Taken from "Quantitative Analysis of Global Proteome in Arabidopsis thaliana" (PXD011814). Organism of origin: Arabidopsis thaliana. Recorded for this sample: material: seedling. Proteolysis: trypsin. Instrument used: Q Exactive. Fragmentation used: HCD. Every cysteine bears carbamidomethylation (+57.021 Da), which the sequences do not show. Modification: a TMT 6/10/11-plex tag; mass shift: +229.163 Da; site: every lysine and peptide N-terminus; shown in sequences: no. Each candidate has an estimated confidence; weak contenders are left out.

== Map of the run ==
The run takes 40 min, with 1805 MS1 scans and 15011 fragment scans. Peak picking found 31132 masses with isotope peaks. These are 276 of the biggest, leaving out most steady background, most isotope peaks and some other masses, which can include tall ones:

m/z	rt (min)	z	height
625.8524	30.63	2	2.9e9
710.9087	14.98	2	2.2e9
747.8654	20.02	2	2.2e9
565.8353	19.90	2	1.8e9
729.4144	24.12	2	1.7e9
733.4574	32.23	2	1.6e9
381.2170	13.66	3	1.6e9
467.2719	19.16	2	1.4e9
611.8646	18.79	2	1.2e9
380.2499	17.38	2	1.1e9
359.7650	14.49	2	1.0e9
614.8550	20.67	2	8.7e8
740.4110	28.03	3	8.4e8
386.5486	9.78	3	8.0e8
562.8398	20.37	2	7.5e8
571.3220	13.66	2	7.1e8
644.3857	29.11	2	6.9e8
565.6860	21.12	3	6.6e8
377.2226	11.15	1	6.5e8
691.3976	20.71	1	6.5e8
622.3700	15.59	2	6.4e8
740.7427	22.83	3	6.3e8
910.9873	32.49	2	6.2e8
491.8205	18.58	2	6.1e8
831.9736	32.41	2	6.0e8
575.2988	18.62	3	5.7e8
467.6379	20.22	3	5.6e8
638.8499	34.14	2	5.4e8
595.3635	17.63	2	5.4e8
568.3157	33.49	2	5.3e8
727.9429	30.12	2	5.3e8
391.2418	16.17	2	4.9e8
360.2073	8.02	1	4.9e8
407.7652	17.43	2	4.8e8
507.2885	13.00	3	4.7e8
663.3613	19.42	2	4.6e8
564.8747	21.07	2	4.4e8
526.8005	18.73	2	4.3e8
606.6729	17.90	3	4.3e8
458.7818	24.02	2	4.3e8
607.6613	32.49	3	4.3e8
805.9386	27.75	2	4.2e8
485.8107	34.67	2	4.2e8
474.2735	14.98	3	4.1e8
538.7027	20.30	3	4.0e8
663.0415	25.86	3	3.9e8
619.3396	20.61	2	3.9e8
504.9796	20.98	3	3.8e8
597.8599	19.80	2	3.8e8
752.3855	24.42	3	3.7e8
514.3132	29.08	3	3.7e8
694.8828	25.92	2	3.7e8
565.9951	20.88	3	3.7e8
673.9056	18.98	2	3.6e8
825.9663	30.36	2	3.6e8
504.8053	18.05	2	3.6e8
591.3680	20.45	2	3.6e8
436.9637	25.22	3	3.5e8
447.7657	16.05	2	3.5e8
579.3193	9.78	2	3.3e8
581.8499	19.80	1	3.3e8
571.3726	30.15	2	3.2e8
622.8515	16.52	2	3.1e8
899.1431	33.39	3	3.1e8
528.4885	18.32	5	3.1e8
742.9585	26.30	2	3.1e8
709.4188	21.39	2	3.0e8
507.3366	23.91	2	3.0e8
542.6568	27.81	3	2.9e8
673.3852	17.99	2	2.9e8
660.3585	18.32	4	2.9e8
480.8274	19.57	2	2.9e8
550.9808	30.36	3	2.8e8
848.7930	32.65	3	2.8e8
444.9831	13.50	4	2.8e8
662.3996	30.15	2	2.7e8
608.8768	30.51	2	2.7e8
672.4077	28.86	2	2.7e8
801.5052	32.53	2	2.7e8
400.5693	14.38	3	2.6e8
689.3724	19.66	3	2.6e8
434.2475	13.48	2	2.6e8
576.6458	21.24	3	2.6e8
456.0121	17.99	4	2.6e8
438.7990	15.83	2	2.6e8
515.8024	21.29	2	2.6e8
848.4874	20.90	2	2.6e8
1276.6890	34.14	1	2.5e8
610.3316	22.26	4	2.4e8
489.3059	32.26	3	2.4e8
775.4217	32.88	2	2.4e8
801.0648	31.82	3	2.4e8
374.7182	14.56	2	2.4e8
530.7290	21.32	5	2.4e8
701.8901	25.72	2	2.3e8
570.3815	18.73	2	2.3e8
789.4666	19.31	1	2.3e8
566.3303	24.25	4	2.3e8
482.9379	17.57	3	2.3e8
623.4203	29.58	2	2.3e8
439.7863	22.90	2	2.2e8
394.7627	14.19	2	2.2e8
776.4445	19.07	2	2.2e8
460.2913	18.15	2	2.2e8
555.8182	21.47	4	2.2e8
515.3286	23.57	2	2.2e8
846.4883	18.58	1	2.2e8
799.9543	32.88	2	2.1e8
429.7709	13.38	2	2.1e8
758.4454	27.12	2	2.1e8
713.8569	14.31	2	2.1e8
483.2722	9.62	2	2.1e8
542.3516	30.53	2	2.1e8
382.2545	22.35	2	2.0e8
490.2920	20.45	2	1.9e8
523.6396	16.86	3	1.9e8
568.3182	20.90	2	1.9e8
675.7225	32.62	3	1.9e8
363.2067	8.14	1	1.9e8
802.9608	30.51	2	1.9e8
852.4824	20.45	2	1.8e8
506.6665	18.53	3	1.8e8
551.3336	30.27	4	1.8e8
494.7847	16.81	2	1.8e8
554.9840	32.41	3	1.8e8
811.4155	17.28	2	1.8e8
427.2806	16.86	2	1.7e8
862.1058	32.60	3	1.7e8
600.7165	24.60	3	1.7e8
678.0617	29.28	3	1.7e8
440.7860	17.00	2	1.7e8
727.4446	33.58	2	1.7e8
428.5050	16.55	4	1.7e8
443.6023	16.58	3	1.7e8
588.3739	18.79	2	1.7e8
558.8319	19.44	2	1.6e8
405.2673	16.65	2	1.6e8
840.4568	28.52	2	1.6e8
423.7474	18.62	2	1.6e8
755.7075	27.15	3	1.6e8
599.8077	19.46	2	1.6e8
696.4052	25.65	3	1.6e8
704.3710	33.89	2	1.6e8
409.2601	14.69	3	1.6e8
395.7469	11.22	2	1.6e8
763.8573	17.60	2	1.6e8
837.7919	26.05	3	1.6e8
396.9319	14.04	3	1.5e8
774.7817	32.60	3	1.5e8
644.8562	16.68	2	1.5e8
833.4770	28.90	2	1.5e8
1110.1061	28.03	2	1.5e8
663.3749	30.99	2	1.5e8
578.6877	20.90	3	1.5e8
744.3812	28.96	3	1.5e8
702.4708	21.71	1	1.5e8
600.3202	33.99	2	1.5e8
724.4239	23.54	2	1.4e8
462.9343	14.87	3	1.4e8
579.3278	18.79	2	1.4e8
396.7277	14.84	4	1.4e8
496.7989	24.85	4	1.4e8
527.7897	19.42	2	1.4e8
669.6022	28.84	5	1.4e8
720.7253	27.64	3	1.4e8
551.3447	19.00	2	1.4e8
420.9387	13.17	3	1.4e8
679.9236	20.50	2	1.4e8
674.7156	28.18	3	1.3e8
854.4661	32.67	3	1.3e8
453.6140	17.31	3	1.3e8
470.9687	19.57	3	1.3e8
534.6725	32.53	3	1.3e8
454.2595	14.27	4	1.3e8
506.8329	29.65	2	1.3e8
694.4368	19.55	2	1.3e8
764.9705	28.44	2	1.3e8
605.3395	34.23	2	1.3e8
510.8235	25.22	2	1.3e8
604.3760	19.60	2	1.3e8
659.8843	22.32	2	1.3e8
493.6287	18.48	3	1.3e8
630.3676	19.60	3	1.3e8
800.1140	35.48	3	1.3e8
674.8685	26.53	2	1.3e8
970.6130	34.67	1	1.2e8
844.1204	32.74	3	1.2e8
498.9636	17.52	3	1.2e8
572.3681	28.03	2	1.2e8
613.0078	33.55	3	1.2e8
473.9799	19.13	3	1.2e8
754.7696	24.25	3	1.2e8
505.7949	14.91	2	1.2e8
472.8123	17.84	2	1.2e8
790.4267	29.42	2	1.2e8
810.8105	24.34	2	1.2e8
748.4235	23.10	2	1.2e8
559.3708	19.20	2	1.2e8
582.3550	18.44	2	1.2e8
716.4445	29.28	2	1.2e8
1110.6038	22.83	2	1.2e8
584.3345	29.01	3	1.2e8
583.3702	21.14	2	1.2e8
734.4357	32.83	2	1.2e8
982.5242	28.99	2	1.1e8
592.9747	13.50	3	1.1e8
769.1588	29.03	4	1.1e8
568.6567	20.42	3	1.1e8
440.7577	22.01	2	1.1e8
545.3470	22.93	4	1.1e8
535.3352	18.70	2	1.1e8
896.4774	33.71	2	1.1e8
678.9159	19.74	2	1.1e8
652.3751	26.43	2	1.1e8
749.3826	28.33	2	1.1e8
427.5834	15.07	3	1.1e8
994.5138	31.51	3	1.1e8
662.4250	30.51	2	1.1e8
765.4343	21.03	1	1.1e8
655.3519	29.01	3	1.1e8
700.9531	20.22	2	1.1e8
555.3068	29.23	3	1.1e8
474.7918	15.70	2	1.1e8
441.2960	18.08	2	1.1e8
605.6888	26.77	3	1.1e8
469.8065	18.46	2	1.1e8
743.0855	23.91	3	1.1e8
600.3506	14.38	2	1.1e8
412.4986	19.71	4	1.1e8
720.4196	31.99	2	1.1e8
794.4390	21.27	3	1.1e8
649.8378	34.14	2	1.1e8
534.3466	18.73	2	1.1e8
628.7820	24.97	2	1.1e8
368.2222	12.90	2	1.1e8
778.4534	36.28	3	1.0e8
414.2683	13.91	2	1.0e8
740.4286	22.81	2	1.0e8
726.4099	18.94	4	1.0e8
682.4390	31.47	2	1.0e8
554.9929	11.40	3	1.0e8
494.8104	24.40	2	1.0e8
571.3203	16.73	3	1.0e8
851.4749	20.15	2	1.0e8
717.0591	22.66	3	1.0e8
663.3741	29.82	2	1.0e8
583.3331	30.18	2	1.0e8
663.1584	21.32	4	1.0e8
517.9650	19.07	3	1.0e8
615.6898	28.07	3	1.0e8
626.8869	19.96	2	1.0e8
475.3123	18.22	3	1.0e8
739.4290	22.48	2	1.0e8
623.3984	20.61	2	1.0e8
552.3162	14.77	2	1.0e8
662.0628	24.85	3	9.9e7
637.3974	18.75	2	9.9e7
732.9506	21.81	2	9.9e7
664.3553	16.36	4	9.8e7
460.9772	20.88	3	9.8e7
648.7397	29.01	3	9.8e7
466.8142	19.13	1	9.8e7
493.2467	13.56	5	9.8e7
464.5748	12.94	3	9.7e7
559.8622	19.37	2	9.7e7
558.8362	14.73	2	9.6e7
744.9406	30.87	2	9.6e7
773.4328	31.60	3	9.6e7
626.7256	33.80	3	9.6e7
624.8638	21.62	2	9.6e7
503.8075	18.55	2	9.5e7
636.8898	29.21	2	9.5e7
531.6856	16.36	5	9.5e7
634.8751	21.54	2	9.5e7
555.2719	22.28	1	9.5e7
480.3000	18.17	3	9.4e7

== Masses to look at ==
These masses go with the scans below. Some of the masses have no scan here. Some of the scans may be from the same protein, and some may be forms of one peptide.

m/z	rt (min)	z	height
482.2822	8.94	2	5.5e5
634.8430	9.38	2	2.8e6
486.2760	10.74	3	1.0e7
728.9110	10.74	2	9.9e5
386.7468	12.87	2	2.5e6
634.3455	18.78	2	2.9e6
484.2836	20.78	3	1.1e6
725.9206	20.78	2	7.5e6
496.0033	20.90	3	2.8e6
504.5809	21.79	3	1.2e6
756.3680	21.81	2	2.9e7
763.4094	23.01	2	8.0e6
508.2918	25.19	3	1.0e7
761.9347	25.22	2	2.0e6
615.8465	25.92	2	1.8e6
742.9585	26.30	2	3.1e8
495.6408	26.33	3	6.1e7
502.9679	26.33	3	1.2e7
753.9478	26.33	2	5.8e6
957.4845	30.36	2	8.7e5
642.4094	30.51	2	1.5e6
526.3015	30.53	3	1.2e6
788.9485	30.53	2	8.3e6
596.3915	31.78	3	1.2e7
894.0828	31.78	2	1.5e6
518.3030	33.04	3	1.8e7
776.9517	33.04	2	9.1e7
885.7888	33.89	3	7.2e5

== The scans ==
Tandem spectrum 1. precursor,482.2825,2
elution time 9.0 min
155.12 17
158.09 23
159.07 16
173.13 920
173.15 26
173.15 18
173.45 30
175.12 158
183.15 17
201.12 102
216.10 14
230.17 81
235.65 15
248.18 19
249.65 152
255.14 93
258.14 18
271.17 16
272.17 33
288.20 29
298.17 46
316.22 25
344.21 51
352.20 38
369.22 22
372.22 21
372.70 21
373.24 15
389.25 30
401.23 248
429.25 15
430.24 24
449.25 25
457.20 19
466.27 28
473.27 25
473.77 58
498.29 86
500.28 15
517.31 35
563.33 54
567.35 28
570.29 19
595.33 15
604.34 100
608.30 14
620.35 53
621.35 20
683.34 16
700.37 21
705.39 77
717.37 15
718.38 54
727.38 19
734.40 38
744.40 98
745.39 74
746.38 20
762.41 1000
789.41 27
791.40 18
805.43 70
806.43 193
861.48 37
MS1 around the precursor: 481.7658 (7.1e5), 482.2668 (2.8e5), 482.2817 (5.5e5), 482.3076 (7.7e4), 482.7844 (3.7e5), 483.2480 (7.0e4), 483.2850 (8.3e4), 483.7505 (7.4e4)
Ranking:
1. NGPPPPR (99%)
Protein: Expressed protein (At2g33845, Q8RYC3)
Explained peaks: 175.12 y1 | 272.17 y2 | 369.22 y3 | 466.27 y4 | 563.33 y5 | 620.35 y6 | 344.21 b1 | 401.23 b2 | 498.29 b3 | 595.33 b4 | 158.09 y1-NH3 | 255.14 y2-NH3 | 352.20 y3-NH3 | 449.25 y4-NH3 | 316.22 a1 | 373.24 a2 | 567.35 a4 | 473.27 prec-H2O²⁺ | 473.77 prec-NH3²⁺ | 230.17 tag ion

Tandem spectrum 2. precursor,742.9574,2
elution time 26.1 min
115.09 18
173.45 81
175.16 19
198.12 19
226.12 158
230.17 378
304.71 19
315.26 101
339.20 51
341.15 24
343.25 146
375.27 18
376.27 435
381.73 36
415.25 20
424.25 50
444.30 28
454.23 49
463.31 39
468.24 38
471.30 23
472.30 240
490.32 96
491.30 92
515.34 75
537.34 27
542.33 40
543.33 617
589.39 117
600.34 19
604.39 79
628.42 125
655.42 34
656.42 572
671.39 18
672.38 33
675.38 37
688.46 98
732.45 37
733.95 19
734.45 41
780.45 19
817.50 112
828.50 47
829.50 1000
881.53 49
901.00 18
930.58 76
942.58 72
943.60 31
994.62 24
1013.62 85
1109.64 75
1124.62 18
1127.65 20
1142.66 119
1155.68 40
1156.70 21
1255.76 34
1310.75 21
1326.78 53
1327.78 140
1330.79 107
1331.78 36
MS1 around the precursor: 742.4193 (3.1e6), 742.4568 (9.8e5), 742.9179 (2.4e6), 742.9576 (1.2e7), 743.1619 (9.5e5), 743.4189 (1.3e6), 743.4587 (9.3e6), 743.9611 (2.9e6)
Ranking:
1. IEAIPQIDK (99%)
Protein: Glutathione S-transferase class-mu 26 kDa isozyme (P08515, Schistosoma japonicum)
Explained peaks: 376.27 y1 | 491.30 y2 | 604.39 y3 | 732.45 y4 | 829.50 y5 | 415.25 y5²⁺ | 942.58 y6 | 1013.62 y7 | 1142.66 y8 | 343.25 b1 | 472.30 b2 | 543.33 b3 | 656.42 b4 | 881.53 b6 | 994.62 b7 | 1109.64 b8 | 315.26 a1 | 444.30 a2 | 515.34 a3 | 628.42 a4 | 733.95 prec-H2O²⁺ | 734.45 prec-NH3²⁺ | 198.12 int PQ-CO | 226.12 int PQ | 339.20 int IPQ | 454.23 int PQID | 230.17 tag ion

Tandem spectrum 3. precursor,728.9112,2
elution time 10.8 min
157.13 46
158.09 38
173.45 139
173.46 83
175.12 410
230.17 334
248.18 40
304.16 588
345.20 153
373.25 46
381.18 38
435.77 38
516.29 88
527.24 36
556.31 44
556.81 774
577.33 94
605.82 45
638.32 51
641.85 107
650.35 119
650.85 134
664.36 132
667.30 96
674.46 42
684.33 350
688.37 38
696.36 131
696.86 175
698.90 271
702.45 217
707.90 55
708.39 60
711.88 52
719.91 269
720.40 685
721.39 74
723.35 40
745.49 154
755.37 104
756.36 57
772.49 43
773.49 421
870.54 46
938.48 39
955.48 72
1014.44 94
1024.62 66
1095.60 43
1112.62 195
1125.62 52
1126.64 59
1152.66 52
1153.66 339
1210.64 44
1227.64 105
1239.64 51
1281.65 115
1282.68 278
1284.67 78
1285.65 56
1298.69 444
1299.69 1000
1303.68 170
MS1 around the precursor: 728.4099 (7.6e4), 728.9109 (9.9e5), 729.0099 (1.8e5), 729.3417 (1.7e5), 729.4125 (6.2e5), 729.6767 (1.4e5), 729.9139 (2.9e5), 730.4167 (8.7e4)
Ranking:
1. DKAPPGEER (99%)
Protein: Uncharacterized protein At2g36145 (At2g36145, Q67XT7)
Explained peaks: 175.12 y1 | 304.16 y2 | 684.33 y6 | 755.37 y7 | 1112.62 y8 | 556.81 y8²⁺ | 345.20 b1 | 702.45 b2 | 773.49 b3 | 870.54 b4 | 435.77 b4²⁺ | 1024.62 b6 | 1153.66 b7 | 577.33 b7²⁺ | 1282.68 b8 | 641.85 b8²⁺ | 158.09 y1-NH3 | 667.30 y6-NH3 | 1095.60 y8-NH3 | 674.46 a2 | 745.49 a3 | 719.91 prec-H2O²⁺ | 720.40 prec-NH3²⁺ | 381.18 int PPGE | 230.17 tag ion

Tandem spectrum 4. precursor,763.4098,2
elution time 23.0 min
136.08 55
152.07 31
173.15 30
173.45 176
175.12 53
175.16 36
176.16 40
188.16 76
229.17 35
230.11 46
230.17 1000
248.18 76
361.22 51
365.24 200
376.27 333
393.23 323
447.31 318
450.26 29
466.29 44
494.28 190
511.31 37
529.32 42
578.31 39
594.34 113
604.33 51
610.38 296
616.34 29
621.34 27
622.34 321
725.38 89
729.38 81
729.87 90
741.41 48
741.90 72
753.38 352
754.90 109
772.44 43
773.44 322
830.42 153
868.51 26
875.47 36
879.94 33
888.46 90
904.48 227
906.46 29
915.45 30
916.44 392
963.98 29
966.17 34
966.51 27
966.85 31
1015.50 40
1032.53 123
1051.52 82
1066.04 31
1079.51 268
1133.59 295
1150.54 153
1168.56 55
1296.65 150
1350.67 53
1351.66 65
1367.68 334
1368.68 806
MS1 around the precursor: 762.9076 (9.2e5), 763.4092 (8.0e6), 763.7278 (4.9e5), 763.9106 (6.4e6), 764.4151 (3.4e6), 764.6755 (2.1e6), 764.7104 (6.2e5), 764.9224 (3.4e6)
Ranking:
1. YTQMYYAK (99%)
Protein: Phosphomethylpyrimidine synthase, chloroplastic (THIC, O82392)
Explained peaks: 376.27 y1 | 447.31 y2 | 610.38 y3 | 773.44 y4 | 904.48 y5 | 1032.53 y6 | 1133.59 y7 | 393.23 b1 | 494.28 b2 | 622.34 b3 | 753.38 b4 | 916.44 b5 | 1079.51 b6 | 1150.54 b7 | 1015.50 y6-NH3 | 604.33 b3-H2O | 365.24 a1 | 466.29 a2 | 594.34 a3 | 725.38 a4 | 754.90 prec-NH3²⁺ | 230.11 int TQ | 136.08 Imm-Y | 230.17 tag ion

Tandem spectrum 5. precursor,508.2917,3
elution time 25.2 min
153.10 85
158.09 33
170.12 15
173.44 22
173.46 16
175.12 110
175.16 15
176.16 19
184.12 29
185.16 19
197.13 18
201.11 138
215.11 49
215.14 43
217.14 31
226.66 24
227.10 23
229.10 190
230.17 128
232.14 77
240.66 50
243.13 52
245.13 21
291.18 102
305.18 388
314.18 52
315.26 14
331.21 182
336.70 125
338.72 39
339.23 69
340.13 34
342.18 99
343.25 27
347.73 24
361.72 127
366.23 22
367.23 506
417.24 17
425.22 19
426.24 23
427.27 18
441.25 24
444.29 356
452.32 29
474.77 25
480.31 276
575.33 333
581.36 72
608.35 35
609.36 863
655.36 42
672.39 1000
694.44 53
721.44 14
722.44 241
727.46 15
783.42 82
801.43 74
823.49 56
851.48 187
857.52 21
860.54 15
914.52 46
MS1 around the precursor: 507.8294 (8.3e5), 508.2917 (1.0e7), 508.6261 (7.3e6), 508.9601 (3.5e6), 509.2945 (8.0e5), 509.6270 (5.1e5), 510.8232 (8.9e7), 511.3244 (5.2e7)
Ranking:
1. HLELEPMIVGR (99%)
Protein: Phosphomethylpyrimidine synthase, chloroplastic (THIC, O82392)
Explained peaks: 175.12 y1 | 232.14 y2 | 331.21 y3 | 444.29 y4 | 575.33 y5 | 672.39 y6 | 336.70 y6²⁺ | 801.43 y7 | 914.52 y8 | 367.23 b1 | 184.12 b1²⁺ | 480.31 b2 | 240.66 b2²⁺ | 609.36 b3 | 305.18 b3²⁺ | 722.44 b4 | 361.72 b4²⁺ | 851.48 b5 | 426.24 b5²⁺ | 474.77 b6²⁺ | 158.09 y1-NH3 | 215.11 y2-NH3 | 314.18 y3-NH3 | 427.27 y4-NH3 | 655.36 y6-NH3 | 783.42 y7-H2O | 417.24 b5-H2O²⁺ | 339.23 a1 | 452.32 a2 | 581.36 a3 | 694.44 a4 | 823.49 a5 | 201.11 int PM-CO | 215.14 int LE-CO | 217.14 int MI-CO | 227.10 int EP | 229.10 int PM | 243.13 int LE | 245.13 int MI | 342.18 int PMI | 441.25 int PMIV | 230.17 tag ion

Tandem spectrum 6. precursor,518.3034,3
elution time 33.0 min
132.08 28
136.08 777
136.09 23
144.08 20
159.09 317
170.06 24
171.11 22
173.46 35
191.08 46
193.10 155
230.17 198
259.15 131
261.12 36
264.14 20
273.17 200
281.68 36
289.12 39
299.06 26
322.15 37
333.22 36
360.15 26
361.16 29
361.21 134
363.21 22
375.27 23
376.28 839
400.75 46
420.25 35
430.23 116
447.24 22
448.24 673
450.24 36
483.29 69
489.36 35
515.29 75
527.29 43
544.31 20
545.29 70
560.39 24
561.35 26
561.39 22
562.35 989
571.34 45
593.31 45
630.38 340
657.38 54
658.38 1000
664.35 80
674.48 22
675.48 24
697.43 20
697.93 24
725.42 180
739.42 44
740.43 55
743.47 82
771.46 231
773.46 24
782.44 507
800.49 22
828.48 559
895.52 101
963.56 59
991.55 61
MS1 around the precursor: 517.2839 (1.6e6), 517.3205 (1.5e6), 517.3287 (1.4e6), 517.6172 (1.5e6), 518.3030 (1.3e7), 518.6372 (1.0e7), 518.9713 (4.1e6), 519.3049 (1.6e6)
Ranking:
1. MSPILGYWK (99%)
Protein: Glutathione S-transferase class-mu 26 kDa isozyme (P08515, Schistosoma japonicum)
Explained peaks: 376.28 y1 | 562.35 y2 | 281.68 y2²⁺ | 725.42 y3 | 782.44 y4 | 895.52 y5 | 361.21 b1 | 448.24 b2 | 545.29 b3 | 658.38 b4 | 771.46 b5 | 828.48 b6 | 991.55 b7 | 273.17 y2-NH3²⁺ | 430.23 b2-H2O | 527.29 b3-H2O | 333.22 a1 | 420.25 a2 | 630.38 a4 | 743.47 a5 | 800.49 a6 | 963.56 a7 | 171.11 int LG | 544.31 int PILGY | 136.08 Imm-Y | 159.09 Imm-W | 230.17 tag ion
Probably co-isolated: EYAAFPAPWLR [z=3] - 571.34 y4 | 593.31 b3 | 664.35 b4 | 739.42 y6

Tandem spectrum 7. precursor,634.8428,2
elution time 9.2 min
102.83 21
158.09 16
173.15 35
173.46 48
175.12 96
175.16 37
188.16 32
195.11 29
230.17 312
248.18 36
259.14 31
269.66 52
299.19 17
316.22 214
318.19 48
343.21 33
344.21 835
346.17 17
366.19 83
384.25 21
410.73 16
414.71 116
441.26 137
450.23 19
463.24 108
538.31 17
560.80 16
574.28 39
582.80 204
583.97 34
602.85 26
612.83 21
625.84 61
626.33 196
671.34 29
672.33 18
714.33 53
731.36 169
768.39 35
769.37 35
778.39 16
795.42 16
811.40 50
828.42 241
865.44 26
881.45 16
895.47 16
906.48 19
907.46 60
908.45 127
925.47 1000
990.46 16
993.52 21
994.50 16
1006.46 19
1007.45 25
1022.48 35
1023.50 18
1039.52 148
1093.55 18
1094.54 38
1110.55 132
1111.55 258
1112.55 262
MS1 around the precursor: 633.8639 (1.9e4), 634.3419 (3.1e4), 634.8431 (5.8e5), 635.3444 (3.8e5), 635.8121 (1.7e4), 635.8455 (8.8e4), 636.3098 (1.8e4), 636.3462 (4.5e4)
Ranking:
1. NPPPPSSSTR (99%)
Protein: Expressed protein (At2g33845, Q8RYC3)
Explained peaks: 175.12 y1 | 450.23 y4 | 731.36 y7 | 366.19 y7²⁺ | 828.42 y8 | 414.71 y8²⁺ | 925.47 y9 | 463.24 y9²⁺ | 344.21 b1 | 441.26 b2 | 538.31 b3 | 906.48 b7 | 993.52 b8 | 158.09 y1-NH3 | 259.14 y2-NH3 | 346.17 y3-NH3 | 714.33 y7-NH3 | 811.40 y8-NH3 | 907.46 y9-H2O | 908.45 y9-NH3 | 316.22 a1 | 625.84 prec-H2O²⁺ | 626.33 prec-NH3²⁺ | 195.11 int PP | 230.17 tag ion

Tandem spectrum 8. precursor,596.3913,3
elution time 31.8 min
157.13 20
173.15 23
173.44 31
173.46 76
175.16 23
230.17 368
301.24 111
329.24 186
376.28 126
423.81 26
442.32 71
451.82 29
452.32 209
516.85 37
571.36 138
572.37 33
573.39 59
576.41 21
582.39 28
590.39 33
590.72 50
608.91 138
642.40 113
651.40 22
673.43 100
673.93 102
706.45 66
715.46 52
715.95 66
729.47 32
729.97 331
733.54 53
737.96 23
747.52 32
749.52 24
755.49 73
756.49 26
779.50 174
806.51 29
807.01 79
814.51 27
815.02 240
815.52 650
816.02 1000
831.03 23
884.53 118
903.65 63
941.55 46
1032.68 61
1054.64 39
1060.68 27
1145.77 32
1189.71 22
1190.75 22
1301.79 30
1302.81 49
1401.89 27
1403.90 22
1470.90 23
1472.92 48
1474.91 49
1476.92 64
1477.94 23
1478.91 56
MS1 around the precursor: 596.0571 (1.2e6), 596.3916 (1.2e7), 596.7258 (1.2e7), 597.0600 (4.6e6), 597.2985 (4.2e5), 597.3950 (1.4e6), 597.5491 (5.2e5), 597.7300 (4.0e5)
Ranking:
1. VLEALEGLKK (99%)
Protein: Small ribosomal subunit protein bS20c (RPS20, Q9ASV6)
Explained peaks: 376.28 y1 | 733.54 y2 | 423.81 y3²⁺ | 903.65 y4 | 452.32 y4²⁺ | 1032.68 y5 | 516.85 y5²⁺ | 1145.77 y6 | 573.39 y6²⁺ | 608.91 y7²⁺ | 673.43 y8²⁺ | 729.97 y9²⁺ | 329.24 b1 | 442.32 b2 | 571.36 b3 | 642.40 b4 | 755.49 b5 | 884.53 b6 | 941.55 b7 | 1054.64 b8 | 706.45 b9²⁺ | 301.24 a1 | 590.39 prec-H2O³⁺ | 590.72 prec-NH3³⁺ | 230.17 tag ion | 673.93 y8²⁺ iso1

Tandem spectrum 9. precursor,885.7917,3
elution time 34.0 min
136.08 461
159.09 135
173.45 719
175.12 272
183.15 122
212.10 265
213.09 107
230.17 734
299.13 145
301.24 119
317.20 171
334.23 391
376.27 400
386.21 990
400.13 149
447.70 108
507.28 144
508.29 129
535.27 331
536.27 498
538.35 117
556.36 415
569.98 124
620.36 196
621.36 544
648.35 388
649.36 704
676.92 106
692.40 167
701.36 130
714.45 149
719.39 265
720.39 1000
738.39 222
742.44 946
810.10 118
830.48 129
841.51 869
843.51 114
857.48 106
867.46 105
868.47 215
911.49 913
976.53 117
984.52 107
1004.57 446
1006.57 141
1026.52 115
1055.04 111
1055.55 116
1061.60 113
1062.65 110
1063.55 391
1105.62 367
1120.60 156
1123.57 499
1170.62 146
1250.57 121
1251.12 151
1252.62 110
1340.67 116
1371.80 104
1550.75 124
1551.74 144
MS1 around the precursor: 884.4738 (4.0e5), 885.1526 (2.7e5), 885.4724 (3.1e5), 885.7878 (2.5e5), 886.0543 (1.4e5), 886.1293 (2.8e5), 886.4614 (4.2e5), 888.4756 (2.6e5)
Ranking:
1. VGGLWVYTPNSEPDPLSLDPNR (99%)
Protein: Flavin-containing monooxygenase FMO GS-OX5 (FMOGS-OX5, A8MRX0)
Explained peaks: 175.12 y1 | 386.21 y3 | 701.36 y6 | 911.49 y8 | 1026.52 y9 | 1123.57 y10 | 1252.62 y11 | 1550.75 y14 | 556.36 b4 | 742.44 b5 | 841.51 b6 | 1004.57 b7 | 1105.62 b8 | 538.35 b4-H2O | 301.24 a1 | 714.45 a5 | 299.13 int PNS | 136.08 Imm-Y | 159.09 Imm-W | 230.17 tag ion

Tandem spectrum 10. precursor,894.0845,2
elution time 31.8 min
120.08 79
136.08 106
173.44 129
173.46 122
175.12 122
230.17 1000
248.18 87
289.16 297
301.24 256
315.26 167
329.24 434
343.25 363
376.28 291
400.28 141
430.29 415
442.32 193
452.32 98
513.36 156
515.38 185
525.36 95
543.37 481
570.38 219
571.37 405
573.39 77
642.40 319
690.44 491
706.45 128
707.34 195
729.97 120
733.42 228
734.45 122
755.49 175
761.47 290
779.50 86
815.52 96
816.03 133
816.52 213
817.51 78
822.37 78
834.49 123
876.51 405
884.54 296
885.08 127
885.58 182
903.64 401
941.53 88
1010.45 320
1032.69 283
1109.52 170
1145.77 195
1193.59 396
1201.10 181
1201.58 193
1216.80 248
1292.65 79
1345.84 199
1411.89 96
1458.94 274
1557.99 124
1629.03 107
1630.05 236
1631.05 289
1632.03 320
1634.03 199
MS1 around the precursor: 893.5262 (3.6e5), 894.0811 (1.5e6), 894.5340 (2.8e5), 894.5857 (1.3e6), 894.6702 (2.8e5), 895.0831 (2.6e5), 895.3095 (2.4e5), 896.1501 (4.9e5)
The same neutral mass as scan 8, in a different charge state and at about the same time. Shared peaks include scan 8's b6, b9²⁺, y1, y4, y5, y6, y6²⁺ and y9²⁺.
Ranking:
1. VLEALEGLKK (99%)
Protein: Small ribosomal subunit protein bS20c (RPS20, Q9ASV6)
Explained peaks: 376.28 y1 | 903.64 y4 | 1032.69 y5 | 1145.77 y6 | 573.39 y6²⁺ | 1216.80 y7 | 1345.84 y8 | 1458.94 y9 | 729.97 y9²⁺ | 329.24 b1 | 442.32 b2 | 571.37 b3 | 642.40 b4 | 755.49 b5 | 884.54 b6 | 1411.89 b9 | 706.45 b9²⁺ | 301.24 a1 | 543.37 a3 | 885.08 prec-H2O²⁺ | 230.17 tag ion | 885.58 prec-H2O²⁺ iso1

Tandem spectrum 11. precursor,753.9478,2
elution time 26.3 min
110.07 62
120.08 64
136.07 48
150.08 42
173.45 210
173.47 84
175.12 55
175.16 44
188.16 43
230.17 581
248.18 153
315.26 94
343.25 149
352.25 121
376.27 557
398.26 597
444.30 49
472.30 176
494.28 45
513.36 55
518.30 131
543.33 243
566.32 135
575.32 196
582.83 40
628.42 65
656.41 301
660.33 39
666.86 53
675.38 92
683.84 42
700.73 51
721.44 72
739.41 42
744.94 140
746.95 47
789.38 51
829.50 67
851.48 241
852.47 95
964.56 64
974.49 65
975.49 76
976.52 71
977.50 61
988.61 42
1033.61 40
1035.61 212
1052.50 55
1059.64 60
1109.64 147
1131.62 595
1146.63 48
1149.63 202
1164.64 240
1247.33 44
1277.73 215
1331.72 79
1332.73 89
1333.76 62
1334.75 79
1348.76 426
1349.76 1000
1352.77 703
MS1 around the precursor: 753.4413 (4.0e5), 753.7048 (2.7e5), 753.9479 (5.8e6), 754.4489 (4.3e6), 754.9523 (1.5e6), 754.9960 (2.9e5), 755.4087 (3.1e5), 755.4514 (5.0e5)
Against scan 2, the neutral mass is about 21.98 Da heavier. Recurring here: scan 2's b1, b2, b3, b4 and y1. Shifted by that mass: scan 2's b8 to 1131.62, y5 to 851.48, y6 to 964.56, y7 to 1035.61, y8 to 1164.64.
Ranking:
1. IEAIPQIDK and a sodium ion in place of a proton (+21.982 Da), position not fixed by the fragments (90%)
Protein: Glutathione S-transferase class-mu 26 kDa isozyme (P08515, Schistosoma japonicum)
Explained peaks: 376.27 y1 | 851.48 y5 | 964.56 y6 | 1035.61 y7 | 518.30 y7²⁺ | 1164.64 y8 | 582.83 y8²⁺ | 343.25 b1 | 472.30 b2 | 543.33 b3 | 656.41 b4 | 1131.62 b8 | 1146.63 y8-H2O | 315.26 a1 | 444.30 a2 | 628.42 a4 | 744.94 prec-H2O²⁺ | 230.17 tag ion

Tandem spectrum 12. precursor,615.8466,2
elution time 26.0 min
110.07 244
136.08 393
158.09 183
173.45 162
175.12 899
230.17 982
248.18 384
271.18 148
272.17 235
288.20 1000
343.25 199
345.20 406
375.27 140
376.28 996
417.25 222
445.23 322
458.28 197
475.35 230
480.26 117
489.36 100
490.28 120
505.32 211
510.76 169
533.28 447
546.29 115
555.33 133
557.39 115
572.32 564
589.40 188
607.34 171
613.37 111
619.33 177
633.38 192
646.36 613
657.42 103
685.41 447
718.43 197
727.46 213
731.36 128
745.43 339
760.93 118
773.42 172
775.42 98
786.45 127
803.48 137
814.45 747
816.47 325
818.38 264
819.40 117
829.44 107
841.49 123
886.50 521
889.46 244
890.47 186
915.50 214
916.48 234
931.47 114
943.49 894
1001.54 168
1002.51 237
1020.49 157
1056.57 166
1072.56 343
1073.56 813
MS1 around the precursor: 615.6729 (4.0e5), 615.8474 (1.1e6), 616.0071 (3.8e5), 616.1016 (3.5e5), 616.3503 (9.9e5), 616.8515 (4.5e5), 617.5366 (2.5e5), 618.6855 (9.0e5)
Ranking:
1. DINLEELR (99%)
Protein: GCN5-related N-acetyltransferase 3, chloroplastic (GNAT3, Q940H2)
Explained peaks: 175.12 y1 | 288.20 y2 | 417.25 y3 | 546.29 y4 | 773.42 y6 | 886.50 y7 | 345.20 b1 | 458.28 b2 | 572.32 b3 | 685.41 b4 | 814.45 b5 | 943.49 b6 | 1056.57 b7 | 158.09 y1-NH3 | 271.18 y2-NH3 | 657.42 a4 | 915.50 a6 | 607.34 prec-NH3²⁺ | 230.17 tag ion

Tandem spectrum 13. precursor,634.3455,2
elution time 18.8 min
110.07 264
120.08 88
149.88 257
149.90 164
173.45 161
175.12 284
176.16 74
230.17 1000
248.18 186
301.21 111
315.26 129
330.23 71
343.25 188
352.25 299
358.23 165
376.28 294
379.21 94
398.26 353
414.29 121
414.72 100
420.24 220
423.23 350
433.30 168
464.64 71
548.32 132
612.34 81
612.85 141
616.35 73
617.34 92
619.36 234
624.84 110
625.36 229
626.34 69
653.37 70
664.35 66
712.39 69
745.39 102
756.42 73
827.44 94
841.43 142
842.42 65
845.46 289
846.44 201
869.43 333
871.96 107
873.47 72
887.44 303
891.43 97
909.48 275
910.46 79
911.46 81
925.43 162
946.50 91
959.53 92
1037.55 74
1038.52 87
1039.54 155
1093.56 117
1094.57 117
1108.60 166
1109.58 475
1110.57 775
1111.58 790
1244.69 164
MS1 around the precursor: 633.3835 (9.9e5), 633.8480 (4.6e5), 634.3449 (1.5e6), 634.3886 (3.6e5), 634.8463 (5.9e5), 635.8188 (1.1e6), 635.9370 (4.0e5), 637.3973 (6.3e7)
Ranking:
1. LATQSDTFR (98%)
Protein: Flavin-containing monooxygenase FMO GS-OX5 (FMOGS-OX5, A8MRX0)
Explained peaks: 175.12 y1 | 423.23 y3 | 925.43 y8 | 343.25 b1 | 414.29 b2 | 845.46 b6 | 946.50 b7 | 827.44 b6-H2O | 315.26 a1 | 120.08 Imm-F | 230.17 tag ion

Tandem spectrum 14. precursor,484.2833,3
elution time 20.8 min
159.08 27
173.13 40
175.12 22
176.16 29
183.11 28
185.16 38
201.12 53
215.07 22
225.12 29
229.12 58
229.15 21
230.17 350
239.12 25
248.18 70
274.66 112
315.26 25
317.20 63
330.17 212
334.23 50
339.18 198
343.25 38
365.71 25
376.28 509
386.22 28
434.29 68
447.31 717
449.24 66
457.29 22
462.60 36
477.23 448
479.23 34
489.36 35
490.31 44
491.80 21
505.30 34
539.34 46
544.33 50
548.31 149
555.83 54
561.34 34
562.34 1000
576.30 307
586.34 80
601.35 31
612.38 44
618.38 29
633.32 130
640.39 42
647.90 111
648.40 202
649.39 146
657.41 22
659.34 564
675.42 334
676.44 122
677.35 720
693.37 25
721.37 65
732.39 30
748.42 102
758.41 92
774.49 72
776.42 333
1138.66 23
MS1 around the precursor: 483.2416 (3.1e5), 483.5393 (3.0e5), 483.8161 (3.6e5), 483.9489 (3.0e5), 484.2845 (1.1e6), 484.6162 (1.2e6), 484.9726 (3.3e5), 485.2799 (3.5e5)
Ranking:
1. SCVTVIDAK (99%)
Protein: Carotenoid 9,10(9',10')-cleavage dioxygenase 1 (CCD1, O65572)
Explained peaks: 376.28 y1 | 447.31 y2 | 562.34 y3 | 675.42 y4 | 774.49 y5 | 317.20 b1 | 477.23 b2 | 576.30 b3 | 677.35 b4 | 776.42 b5 | 544.33 y3-H2O | 657.41 y4-H2O | 659.34 b4-H2O | 758.41 b5-H2O | 449.24 a2 | 548.31 a3 | 748.42 a5 | 173.13 int VT-CO | 183.11 int VT-H2O | 201.12 int VT | 229.12 int ID | 230.17 tag ion

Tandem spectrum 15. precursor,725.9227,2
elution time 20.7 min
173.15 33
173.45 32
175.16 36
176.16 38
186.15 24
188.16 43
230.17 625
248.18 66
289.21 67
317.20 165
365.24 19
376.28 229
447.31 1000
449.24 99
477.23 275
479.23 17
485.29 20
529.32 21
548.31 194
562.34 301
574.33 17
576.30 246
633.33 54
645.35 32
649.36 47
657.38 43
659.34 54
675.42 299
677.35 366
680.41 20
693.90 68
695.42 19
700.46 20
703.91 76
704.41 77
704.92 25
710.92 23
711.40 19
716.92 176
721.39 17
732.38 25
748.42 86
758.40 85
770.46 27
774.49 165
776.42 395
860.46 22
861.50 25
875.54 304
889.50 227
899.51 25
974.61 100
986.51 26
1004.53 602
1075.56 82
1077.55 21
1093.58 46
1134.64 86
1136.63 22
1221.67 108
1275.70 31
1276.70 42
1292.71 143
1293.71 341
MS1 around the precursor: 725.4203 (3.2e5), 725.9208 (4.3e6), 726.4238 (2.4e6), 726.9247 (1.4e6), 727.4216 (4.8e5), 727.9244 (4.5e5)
Same neutral mass as scan 14, in a different charge state and at about the same time. The peaks in common include scan 14's b3, b4, b5, y1, y2, y3, y4 and y5.
Ranking:
1. SCVTVIDAK (99%)
Protein: Carotenoid 9,10(9',10')-cleavage dioxygenase 1 (CCD1, O65572)
Explained peaks: 376.28 y1 | 447.31 y2 | 562.34 y3 | 675.42 y4 | 774.49 y5 | 875.54 y6 | 974.61 y7 | 1134.64 y8 | 317.20 b1 | 477.23 b2 | 576.30 b3 | 677.35 b4 | 776.42 b5 | 889.50 b6 | 1004.53 b7 | 1075.56 b8 | 659.34 b4-H2O | 758.40 b5-H2O | 986.51 b7-H2O | 289.21 a1 | 449.24 a2 | 548.31 a3 | 649.36 a4 | 748.42 a5 | 861.50 a6 | 716.92 prec-H2O²⁺ | 230.17 tag ion

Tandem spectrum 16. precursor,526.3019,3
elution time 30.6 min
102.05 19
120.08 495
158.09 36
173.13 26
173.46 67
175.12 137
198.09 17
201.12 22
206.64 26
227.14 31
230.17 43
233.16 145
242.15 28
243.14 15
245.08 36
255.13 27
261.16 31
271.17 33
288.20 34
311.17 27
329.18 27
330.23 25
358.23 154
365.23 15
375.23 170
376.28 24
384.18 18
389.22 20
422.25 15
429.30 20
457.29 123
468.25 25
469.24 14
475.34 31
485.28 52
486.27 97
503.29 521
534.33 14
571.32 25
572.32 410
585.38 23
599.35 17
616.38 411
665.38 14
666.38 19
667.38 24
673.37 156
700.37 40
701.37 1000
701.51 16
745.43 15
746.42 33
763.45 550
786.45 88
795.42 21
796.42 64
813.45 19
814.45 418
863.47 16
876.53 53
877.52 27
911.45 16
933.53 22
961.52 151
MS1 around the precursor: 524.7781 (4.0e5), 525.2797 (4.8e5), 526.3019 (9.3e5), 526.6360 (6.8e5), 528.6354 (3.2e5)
Ranking:
1. QVDEIFIQSIR (99%)
Protein: GMP synthase [glutamine-hydrolyzing] (At1g63660, Q9CAD1)
Explained peaks: 175.12 y1 | 288.20 y2 | 375.23 y3 | 503.29 y4 | 616.38 y5 | 763.45 y6 | 876.53 y7 | 358.23 b1 | 457.29 b2 | 572.32 b3 | 701.37 b4 | 814.45 b5 | 961.52 b6 | 158.09 y1-NH3 | 271.17 y2-NH3 | 485.28 y4-H2O | 486.27 y4-NH3 | 243.14 y4-H2O²⁺ | 599.35 y5-NH3 | 745.43 y6-H2O | 746.42 y6-NH3 | 330.23 a1 | 429.30 a2 | 673.37 a4 | 786.45 a5 | 933.53 a6 | 173.13 int SI-CO | 201.12 int SI | 233.16 int IF-CO | 242.15 int IQ | 245.08 int DE | 261.16 int IF | 389.22 int FIQ | 102.05 Imm-E | 120.08 Imm-F | 230.17 tag ion

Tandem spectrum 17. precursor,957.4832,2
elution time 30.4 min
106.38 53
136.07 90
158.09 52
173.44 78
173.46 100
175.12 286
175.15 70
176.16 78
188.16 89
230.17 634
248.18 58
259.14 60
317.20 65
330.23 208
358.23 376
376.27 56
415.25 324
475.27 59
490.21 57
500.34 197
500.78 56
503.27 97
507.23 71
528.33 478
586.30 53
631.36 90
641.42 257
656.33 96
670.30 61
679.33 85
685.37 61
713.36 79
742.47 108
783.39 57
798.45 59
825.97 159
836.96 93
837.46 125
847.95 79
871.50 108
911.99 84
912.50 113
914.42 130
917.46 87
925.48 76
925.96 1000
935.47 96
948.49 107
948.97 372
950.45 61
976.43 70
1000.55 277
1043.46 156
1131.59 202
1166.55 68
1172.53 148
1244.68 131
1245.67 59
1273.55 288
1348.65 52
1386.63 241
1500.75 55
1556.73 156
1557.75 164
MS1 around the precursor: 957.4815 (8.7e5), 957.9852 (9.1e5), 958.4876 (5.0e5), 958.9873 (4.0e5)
Ranking:
1. QGIITEEMLYCATR (99%)
Protein: Phosphomethylpyrimidine synthase, chloroplastic (THIC, O82392)
Explained peaks: 175.12 y1 | 507.23 y4 | 670.30 y5 | 783.39 y6 | 914.42 y7 | 1043.46 y8 | 1172.53 y9 | 1273.55 y10 | 1386.63 y11 | 1556.73 y13 | 358.23 b1 | 415.25 b2 | 528.33 b3 | 641.42 b4 | 742.47 b5 | 871.50 b6 | 1000.55 b7 | 1131.59 b8 | 1244.68 b9 | 158.09 y1-NH3 | 259.14 y2-NH3 | 490.21 y4-NH3 | 330.23 a1 | 500.34 a3 | 948.49 prec-H2O²⁺ | 948.97 prec-NH3²⁺ | 136.07 Imm-Y | 230.17 tag ion

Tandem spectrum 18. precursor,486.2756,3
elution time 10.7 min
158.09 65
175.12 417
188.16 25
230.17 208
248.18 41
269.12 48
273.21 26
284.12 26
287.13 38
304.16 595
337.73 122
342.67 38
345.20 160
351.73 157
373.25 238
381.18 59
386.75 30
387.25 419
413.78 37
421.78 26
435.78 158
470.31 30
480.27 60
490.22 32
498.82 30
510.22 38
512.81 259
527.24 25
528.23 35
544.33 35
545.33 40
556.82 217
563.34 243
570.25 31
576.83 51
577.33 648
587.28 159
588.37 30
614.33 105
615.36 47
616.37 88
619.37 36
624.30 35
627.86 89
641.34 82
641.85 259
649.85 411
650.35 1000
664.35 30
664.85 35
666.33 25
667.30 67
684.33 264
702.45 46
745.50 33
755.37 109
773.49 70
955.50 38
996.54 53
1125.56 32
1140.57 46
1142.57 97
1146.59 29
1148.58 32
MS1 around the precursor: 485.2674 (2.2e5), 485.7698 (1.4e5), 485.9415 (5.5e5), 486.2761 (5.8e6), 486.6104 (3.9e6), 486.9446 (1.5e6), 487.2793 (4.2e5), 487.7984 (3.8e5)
Same neutral mass as scan 3, in a different charge state and at about the same time. The peaks in common include scan 3's b4²⁺, b7²⁺, b8²⁺, y1, y2, y6, y7 and y8²⁺.
Ranking:
1. DKAPPGEER (99%)
Protein: Uncharacterized protein At2g36145 (At2g36145, Q67XT7)
Explained peaks: 175.12 y1 | 304.16 y2 | 490.22 y4 | 587.28 y5 | 684.33 y6 | 342.67 y6²⁺ | 755.37 y7 | 556.82 y8²⁺ | 345.20 b1 | 702.45 b2 | 351.73 b2²⁺ | 773.49 b3 | 387.25 b3²⁺ | 435.78 b4²⁺ | 512.81 b6²⁺ | 577.33 b7²⁺ | 641.85 b8²⁺ | 158.09 y1-NH3 | 287.13 y2-NH3 | 570.25 y5-NH3 | 667.30 y6-NH3 | 480.27 prec-H2O³⁺ | 284.12 int PGE | 381.18 int PPGE | 510.22 int PPGEE | 230.17 tag ion

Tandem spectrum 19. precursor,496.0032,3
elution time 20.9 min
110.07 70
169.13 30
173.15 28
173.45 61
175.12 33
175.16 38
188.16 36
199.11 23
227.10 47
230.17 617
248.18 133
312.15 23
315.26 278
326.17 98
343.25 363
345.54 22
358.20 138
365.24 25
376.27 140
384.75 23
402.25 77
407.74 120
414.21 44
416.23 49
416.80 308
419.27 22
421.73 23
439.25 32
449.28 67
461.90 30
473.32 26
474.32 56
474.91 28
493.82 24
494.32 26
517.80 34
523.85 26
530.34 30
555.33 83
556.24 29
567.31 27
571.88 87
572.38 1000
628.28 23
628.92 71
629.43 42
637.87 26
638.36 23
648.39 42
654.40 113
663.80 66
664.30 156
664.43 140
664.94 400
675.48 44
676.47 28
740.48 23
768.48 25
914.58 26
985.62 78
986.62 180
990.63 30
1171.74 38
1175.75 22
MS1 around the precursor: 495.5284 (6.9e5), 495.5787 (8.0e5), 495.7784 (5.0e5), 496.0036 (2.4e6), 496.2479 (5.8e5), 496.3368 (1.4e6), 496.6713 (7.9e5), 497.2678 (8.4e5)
Ranking:
1. IPVDVKK (95%)
Protein: Cysteine desulfurase, mitochondrial (NIFS1, O49543)
Explained peaks: 376.27 y1 | 416.80 y3²⁺ | 474.32 y4²⁺ | 523.85 y5²⁺ | 572.38 y6²⁺ | 343.25 b1 | 654.40 b4 | 315.26 a1 | 312.15 int PVD | 768.48 int PVDVK | 230.17 tag ion

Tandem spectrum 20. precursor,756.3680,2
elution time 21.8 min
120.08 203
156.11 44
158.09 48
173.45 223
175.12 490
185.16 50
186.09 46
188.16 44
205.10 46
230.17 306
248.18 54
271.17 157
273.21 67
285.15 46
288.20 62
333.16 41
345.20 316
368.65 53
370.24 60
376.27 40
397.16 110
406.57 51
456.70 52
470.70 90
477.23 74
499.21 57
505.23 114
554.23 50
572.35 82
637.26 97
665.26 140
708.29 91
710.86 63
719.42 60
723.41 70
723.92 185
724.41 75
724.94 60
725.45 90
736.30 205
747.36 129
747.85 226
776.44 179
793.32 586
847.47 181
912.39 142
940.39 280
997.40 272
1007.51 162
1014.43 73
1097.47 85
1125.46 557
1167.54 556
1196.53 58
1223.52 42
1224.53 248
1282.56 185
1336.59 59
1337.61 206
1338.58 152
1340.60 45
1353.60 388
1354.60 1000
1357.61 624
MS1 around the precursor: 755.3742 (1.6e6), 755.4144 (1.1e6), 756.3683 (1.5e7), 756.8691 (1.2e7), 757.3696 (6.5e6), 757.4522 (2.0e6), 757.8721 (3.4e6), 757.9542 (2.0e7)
Ranking:
1. DCCAGFGQVIR (99%)
Protein: Non-specific lipid transfer protein GPI-anchored 6 (LTPG6, F4I082)
Explained peaks: 175.12 y1 | 288.20 y2 | 572.35 y5 | 719.42 y6 | 776.44 y7 | 847.47 y8 | 1007.51 y9 | 1167.54 y10 | 345.20 b1 | 505.23 b2 | 665.26 b3 | 736.30 b4 | 793.32 b5 | 940.39 b6 | 997.40 b7 | 1125.46 b8 | 1224.53 b9 | 1337.61 b10 | 158.09 y1-NH3 | 271.17 y2-NH3 | 370.24 y3-NH3 | 477.23 a2 | 637.26 a3 | 912.39 a6 | 1097.47 a8 | 1196.53 a9 | 747.36 prec-H2O²⁺ | 747.85 prec-NH3²⁺ | 186.09 int GQ | 205.10 int GF | 285.15 int GQV | 333.16 int FGQ | 120.08 Imm-F | 230.17 tag ion

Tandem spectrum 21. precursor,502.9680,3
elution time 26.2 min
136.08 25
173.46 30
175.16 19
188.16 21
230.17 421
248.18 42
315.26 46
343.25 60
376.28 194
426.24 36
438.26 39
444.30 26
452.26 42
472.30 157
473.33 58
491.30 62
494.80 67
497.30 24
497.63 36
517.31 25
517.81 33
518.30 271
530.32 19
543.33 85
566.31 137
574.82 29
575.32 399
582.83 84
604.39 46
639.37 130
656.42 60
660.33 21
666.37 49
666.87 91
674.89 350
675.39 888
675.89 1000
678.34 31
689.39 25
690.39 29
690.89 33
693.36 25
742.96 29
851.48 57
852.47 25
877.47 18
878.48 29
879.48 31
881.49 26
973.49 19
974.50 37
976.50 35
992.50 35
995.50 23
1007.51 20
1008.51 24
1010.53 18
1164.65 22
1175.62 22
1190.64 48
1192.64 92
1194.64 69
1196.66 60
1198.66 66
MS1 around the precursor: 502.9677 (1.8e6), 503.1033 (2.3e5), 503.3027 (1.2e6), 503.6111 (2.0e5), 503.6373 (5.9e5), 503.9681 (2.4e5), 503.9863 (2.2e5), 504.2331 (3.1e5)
Same neutral mass and time as scan 11, whose b2, b3, b4, y5, y7²⁺, y8 and y8²⁺ recur. So this is probably the same peptide, although on its own this scan gives no match.
Ranking: none found

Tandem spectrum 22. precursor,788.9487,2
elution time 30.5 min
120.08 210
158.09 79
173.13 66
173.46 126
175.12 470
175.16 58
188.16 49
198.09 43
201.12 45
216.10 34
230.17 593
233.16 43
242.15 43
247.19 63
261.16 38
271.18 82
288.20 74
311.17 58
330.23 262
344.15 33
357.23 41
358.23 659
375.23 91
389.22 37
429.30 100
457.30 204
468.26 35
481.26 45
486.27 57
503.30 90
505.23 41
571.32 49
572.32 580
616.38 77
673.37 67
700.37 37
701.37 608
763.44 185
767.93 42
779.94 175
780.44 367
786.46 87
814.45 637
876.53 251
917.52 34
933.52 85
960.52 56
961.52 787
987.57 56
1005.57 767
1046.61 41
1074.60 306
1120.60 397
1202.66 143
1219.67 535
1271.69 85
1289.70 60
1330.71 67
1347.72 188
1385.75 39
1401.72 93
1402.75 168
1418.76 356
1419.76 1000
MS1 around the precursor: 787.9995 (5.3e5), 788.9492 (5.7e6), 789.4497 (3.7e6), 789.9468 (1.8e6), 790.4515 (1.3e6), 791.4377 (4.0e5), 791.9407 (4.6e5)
Same neutral mass as scan 16, in a different charge state and at about the same time. Shared peaks include that scan's b6, y1, y2, y3, y4, y5, y6 and y7.
Ranking:
1. QVDEIFIQSIR (99%)
Protein: GMP synthase [glutamine-hydrolyzing] (At1g63660, Q9CAD1)
Explained peaks: 175.12 y1 | 288.20 y2 | 375.23 y3 | 503.30 y4 | 616.38 y5 | 763.44 y6 | 876.53 y7 | 1005.57 y8 | 1120.60 y9 | 1219.67 y10 | 358.23 b1 | 457.30 b2 | 572.32 b3 | 701.37 b4 | 814.45 b5 | 961.52 b6 | 1074.60 b7 | 1202.66 b8 | 1289.70 b9 | 158.09 y1-NH3 | 271.18 y2-NH3 | 357.23 y3-H2O | 486.27 y4-NH3 | 987.57 y8-H2O | 1271.69 b9-H2O | 1385.75 b10-NH3 | 330.23 a1 | 429.30 a2 | 673.37 a4 | 933.52 a6 | 1046.61 a7 | 779.94 prec-H2O²⁺ | 780.44 prec-NH3²⁺ | 173.13 int SI-CO | 198.09 int QS-H2O | 201.12 int SI | 216.10 int QS | 233.16 int IF-CO | 242.15 int IQ | 261.16 int IF | 344.15 int VDE | 389.22 int FIQ | 505.23 int DEIF | 120.08 Imm-F | 230.17 tag ion

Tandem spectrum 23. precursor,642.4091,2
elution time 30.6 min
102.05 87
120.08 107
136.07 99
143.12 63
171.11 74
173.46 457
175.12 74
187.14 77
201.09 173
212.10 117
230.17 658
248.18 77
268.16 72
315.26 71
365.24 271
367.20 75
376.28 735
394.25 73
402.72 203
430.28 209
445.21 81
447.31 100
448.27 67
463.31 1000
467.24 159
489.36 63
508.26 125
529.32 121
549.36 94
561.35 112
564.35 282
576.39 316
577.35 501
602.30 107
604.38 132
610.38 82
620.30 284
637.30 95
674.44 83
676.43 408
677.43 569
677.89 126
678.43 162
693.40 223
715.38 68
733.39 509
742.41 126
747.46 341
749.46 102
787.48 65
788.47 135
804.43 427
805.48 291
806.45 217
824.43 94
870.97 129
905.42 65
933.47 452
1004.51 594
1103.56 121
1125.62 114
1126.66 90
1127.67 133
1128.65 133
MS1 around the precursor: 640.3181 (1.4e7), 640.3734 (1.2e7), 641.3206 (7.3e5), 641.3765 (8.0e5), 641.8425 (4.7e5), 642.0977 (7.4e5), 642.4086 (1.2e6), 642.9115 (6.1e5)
Ranking:
1. FALIYAK (90%)
Protein: REF/SRPP-like protein At3g05500 (At3g05500, Q9MA63)
Explained peaks: 376.28 y1 | 447.31 y2 | 610.38 y3 | 448.27 b2 | 561.35 b3 | 674.44 b4 | 430.28 y2-NH3 | 120.08 Imm-F | 136.07 Imm-Y | 230.17 tag ion

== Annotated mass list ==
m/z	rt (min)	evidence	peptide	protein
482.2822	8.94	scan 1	NGPPPPR	Expressed protein (Q8RYC3)
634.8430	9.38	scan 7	NPPPPSSSTR	Expressed protein (Q8RYC3)
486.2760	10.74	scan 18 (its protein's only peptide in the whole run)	DKAPPGEER	Uncharacterized protein At2g36145 (Q67XT7) (rests on one peptide)
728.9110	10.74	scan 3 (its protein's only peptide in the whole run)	DKAPPGEER	Uncharacterized protein At2g36145 (Q67XT7) (rests on one peptide)
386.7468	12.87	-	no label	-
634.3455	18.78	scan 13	LATQSDTFR	FMOGS-OX5
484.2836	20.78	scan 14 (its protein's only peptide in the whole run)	SCVTVIDAK	CCD1 (rests on one peptide)
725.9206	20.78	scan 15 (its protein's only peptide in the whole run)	SCVTVIDAK	CCD1 (rests on one peptide)
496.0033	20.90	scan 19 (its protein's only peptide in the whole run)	IPVDVKK	NIFS1 (rests on one peptide)
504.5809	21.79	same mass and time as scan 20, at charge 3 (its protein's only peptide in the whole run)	DCCAGFGQVIR	LTPG6 (rests on one peptide)
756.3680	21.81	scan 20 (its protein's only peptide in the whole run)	DCCAGFGQVIR	LTPG6 (rests on one peptide)
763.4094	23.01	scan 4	YTQMYYAK	THIC
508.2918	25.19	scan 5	HLELEPMIVGR	THIC
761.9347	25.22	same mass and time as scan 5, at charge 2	HLELEPMIVGR	THIC
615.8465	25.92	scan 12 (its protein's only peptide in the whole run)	DINLEELR	GNAT3 (rests on one peptide)
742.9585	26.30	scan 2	IEAIPQIDK	Glutathione S-transferase class-mu 26 kDa isozyme (P08515)
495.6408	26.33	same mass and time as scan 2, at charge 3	IEAIPQIDK	Glutathione S-transferase class-mu 26 kDa isozyme (P08515)
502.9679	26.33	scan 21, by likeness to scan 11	IEAIPQIDK with a sodium ion in place of a proton (+21.982 Da); the site is not settled	Glutathione S-transferase class-mu 26 kDa isozyme (P08515)
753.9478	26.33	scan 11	IEAIPQIDK with a sodium ion in place of a proton (+21.982 Da); the site is not settled	Glutathione S-transferase class-mu 26 kDa isozyme (P08515)
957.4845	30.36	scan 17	QGIITEEMLYCATR	THIC
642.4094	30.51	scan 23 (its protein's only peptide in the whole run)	FALIYAK	At3g05500 (rests on one peptide)
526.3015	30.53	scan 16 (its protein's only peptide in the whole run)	QVDEIFIQSIR	GMP synthase [glutamine-hydrolyzing] (Q9CAD1) (rests on one peptide)
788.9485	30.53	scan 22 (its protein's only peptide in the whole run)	QVDEIFIQSIR	GMP synthase [glutamine-hydrolyzing] (Q9CAD1) (rests on one peptide)
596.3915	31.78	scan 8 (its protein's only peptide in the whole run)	VLEALEGLKK	RPS20 (rests on one peptide)
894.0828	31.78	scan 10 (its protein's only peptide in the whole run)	VLEALEGLKK	RPS20 (rests on one peptide)
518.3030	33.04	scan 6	MSPILGYWK	Glutathione S-transferase class-mu 26 kDa isozyme (P08515)
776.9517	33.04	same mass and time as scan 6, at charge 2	MSPILGYWK	Glutathione S-transferase class-mu 26 kDa isozyme (P08515)
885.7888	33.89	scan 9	VGGLWVYTPNSEPDPLSLDPNR	FMOGS-OX5

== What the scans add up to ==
- Scans 1 and 7: 2 peptides of Expressed protein (At2g33845, Q8RYC3). These scans cover residues 18-24 and 29-38 of its 182 residues.
- Scans 2, 6 and 11: 2 peptides of Glutathione S-transferase class-mu 26 kDa isozyme (P08515, Schistosoma japonicum). These scans cover residues 1-9 and 183-191 of its 218 residues.
- Scans 4, 5 and 17: 3 peptides of Phosphomethylpyrimidine synthase, chloroplastic (THIC, O82392). These scans cover residues 163-184 and 209-219 of its 644 residues.
- Scans 9 and 13: 2 peptides of Flavin-containing monooxygenase FMO GS-OX5 (FMOGS-OX5, A8MRX0). These scans cover residues 45-66 and 419-427 of its 459 residues.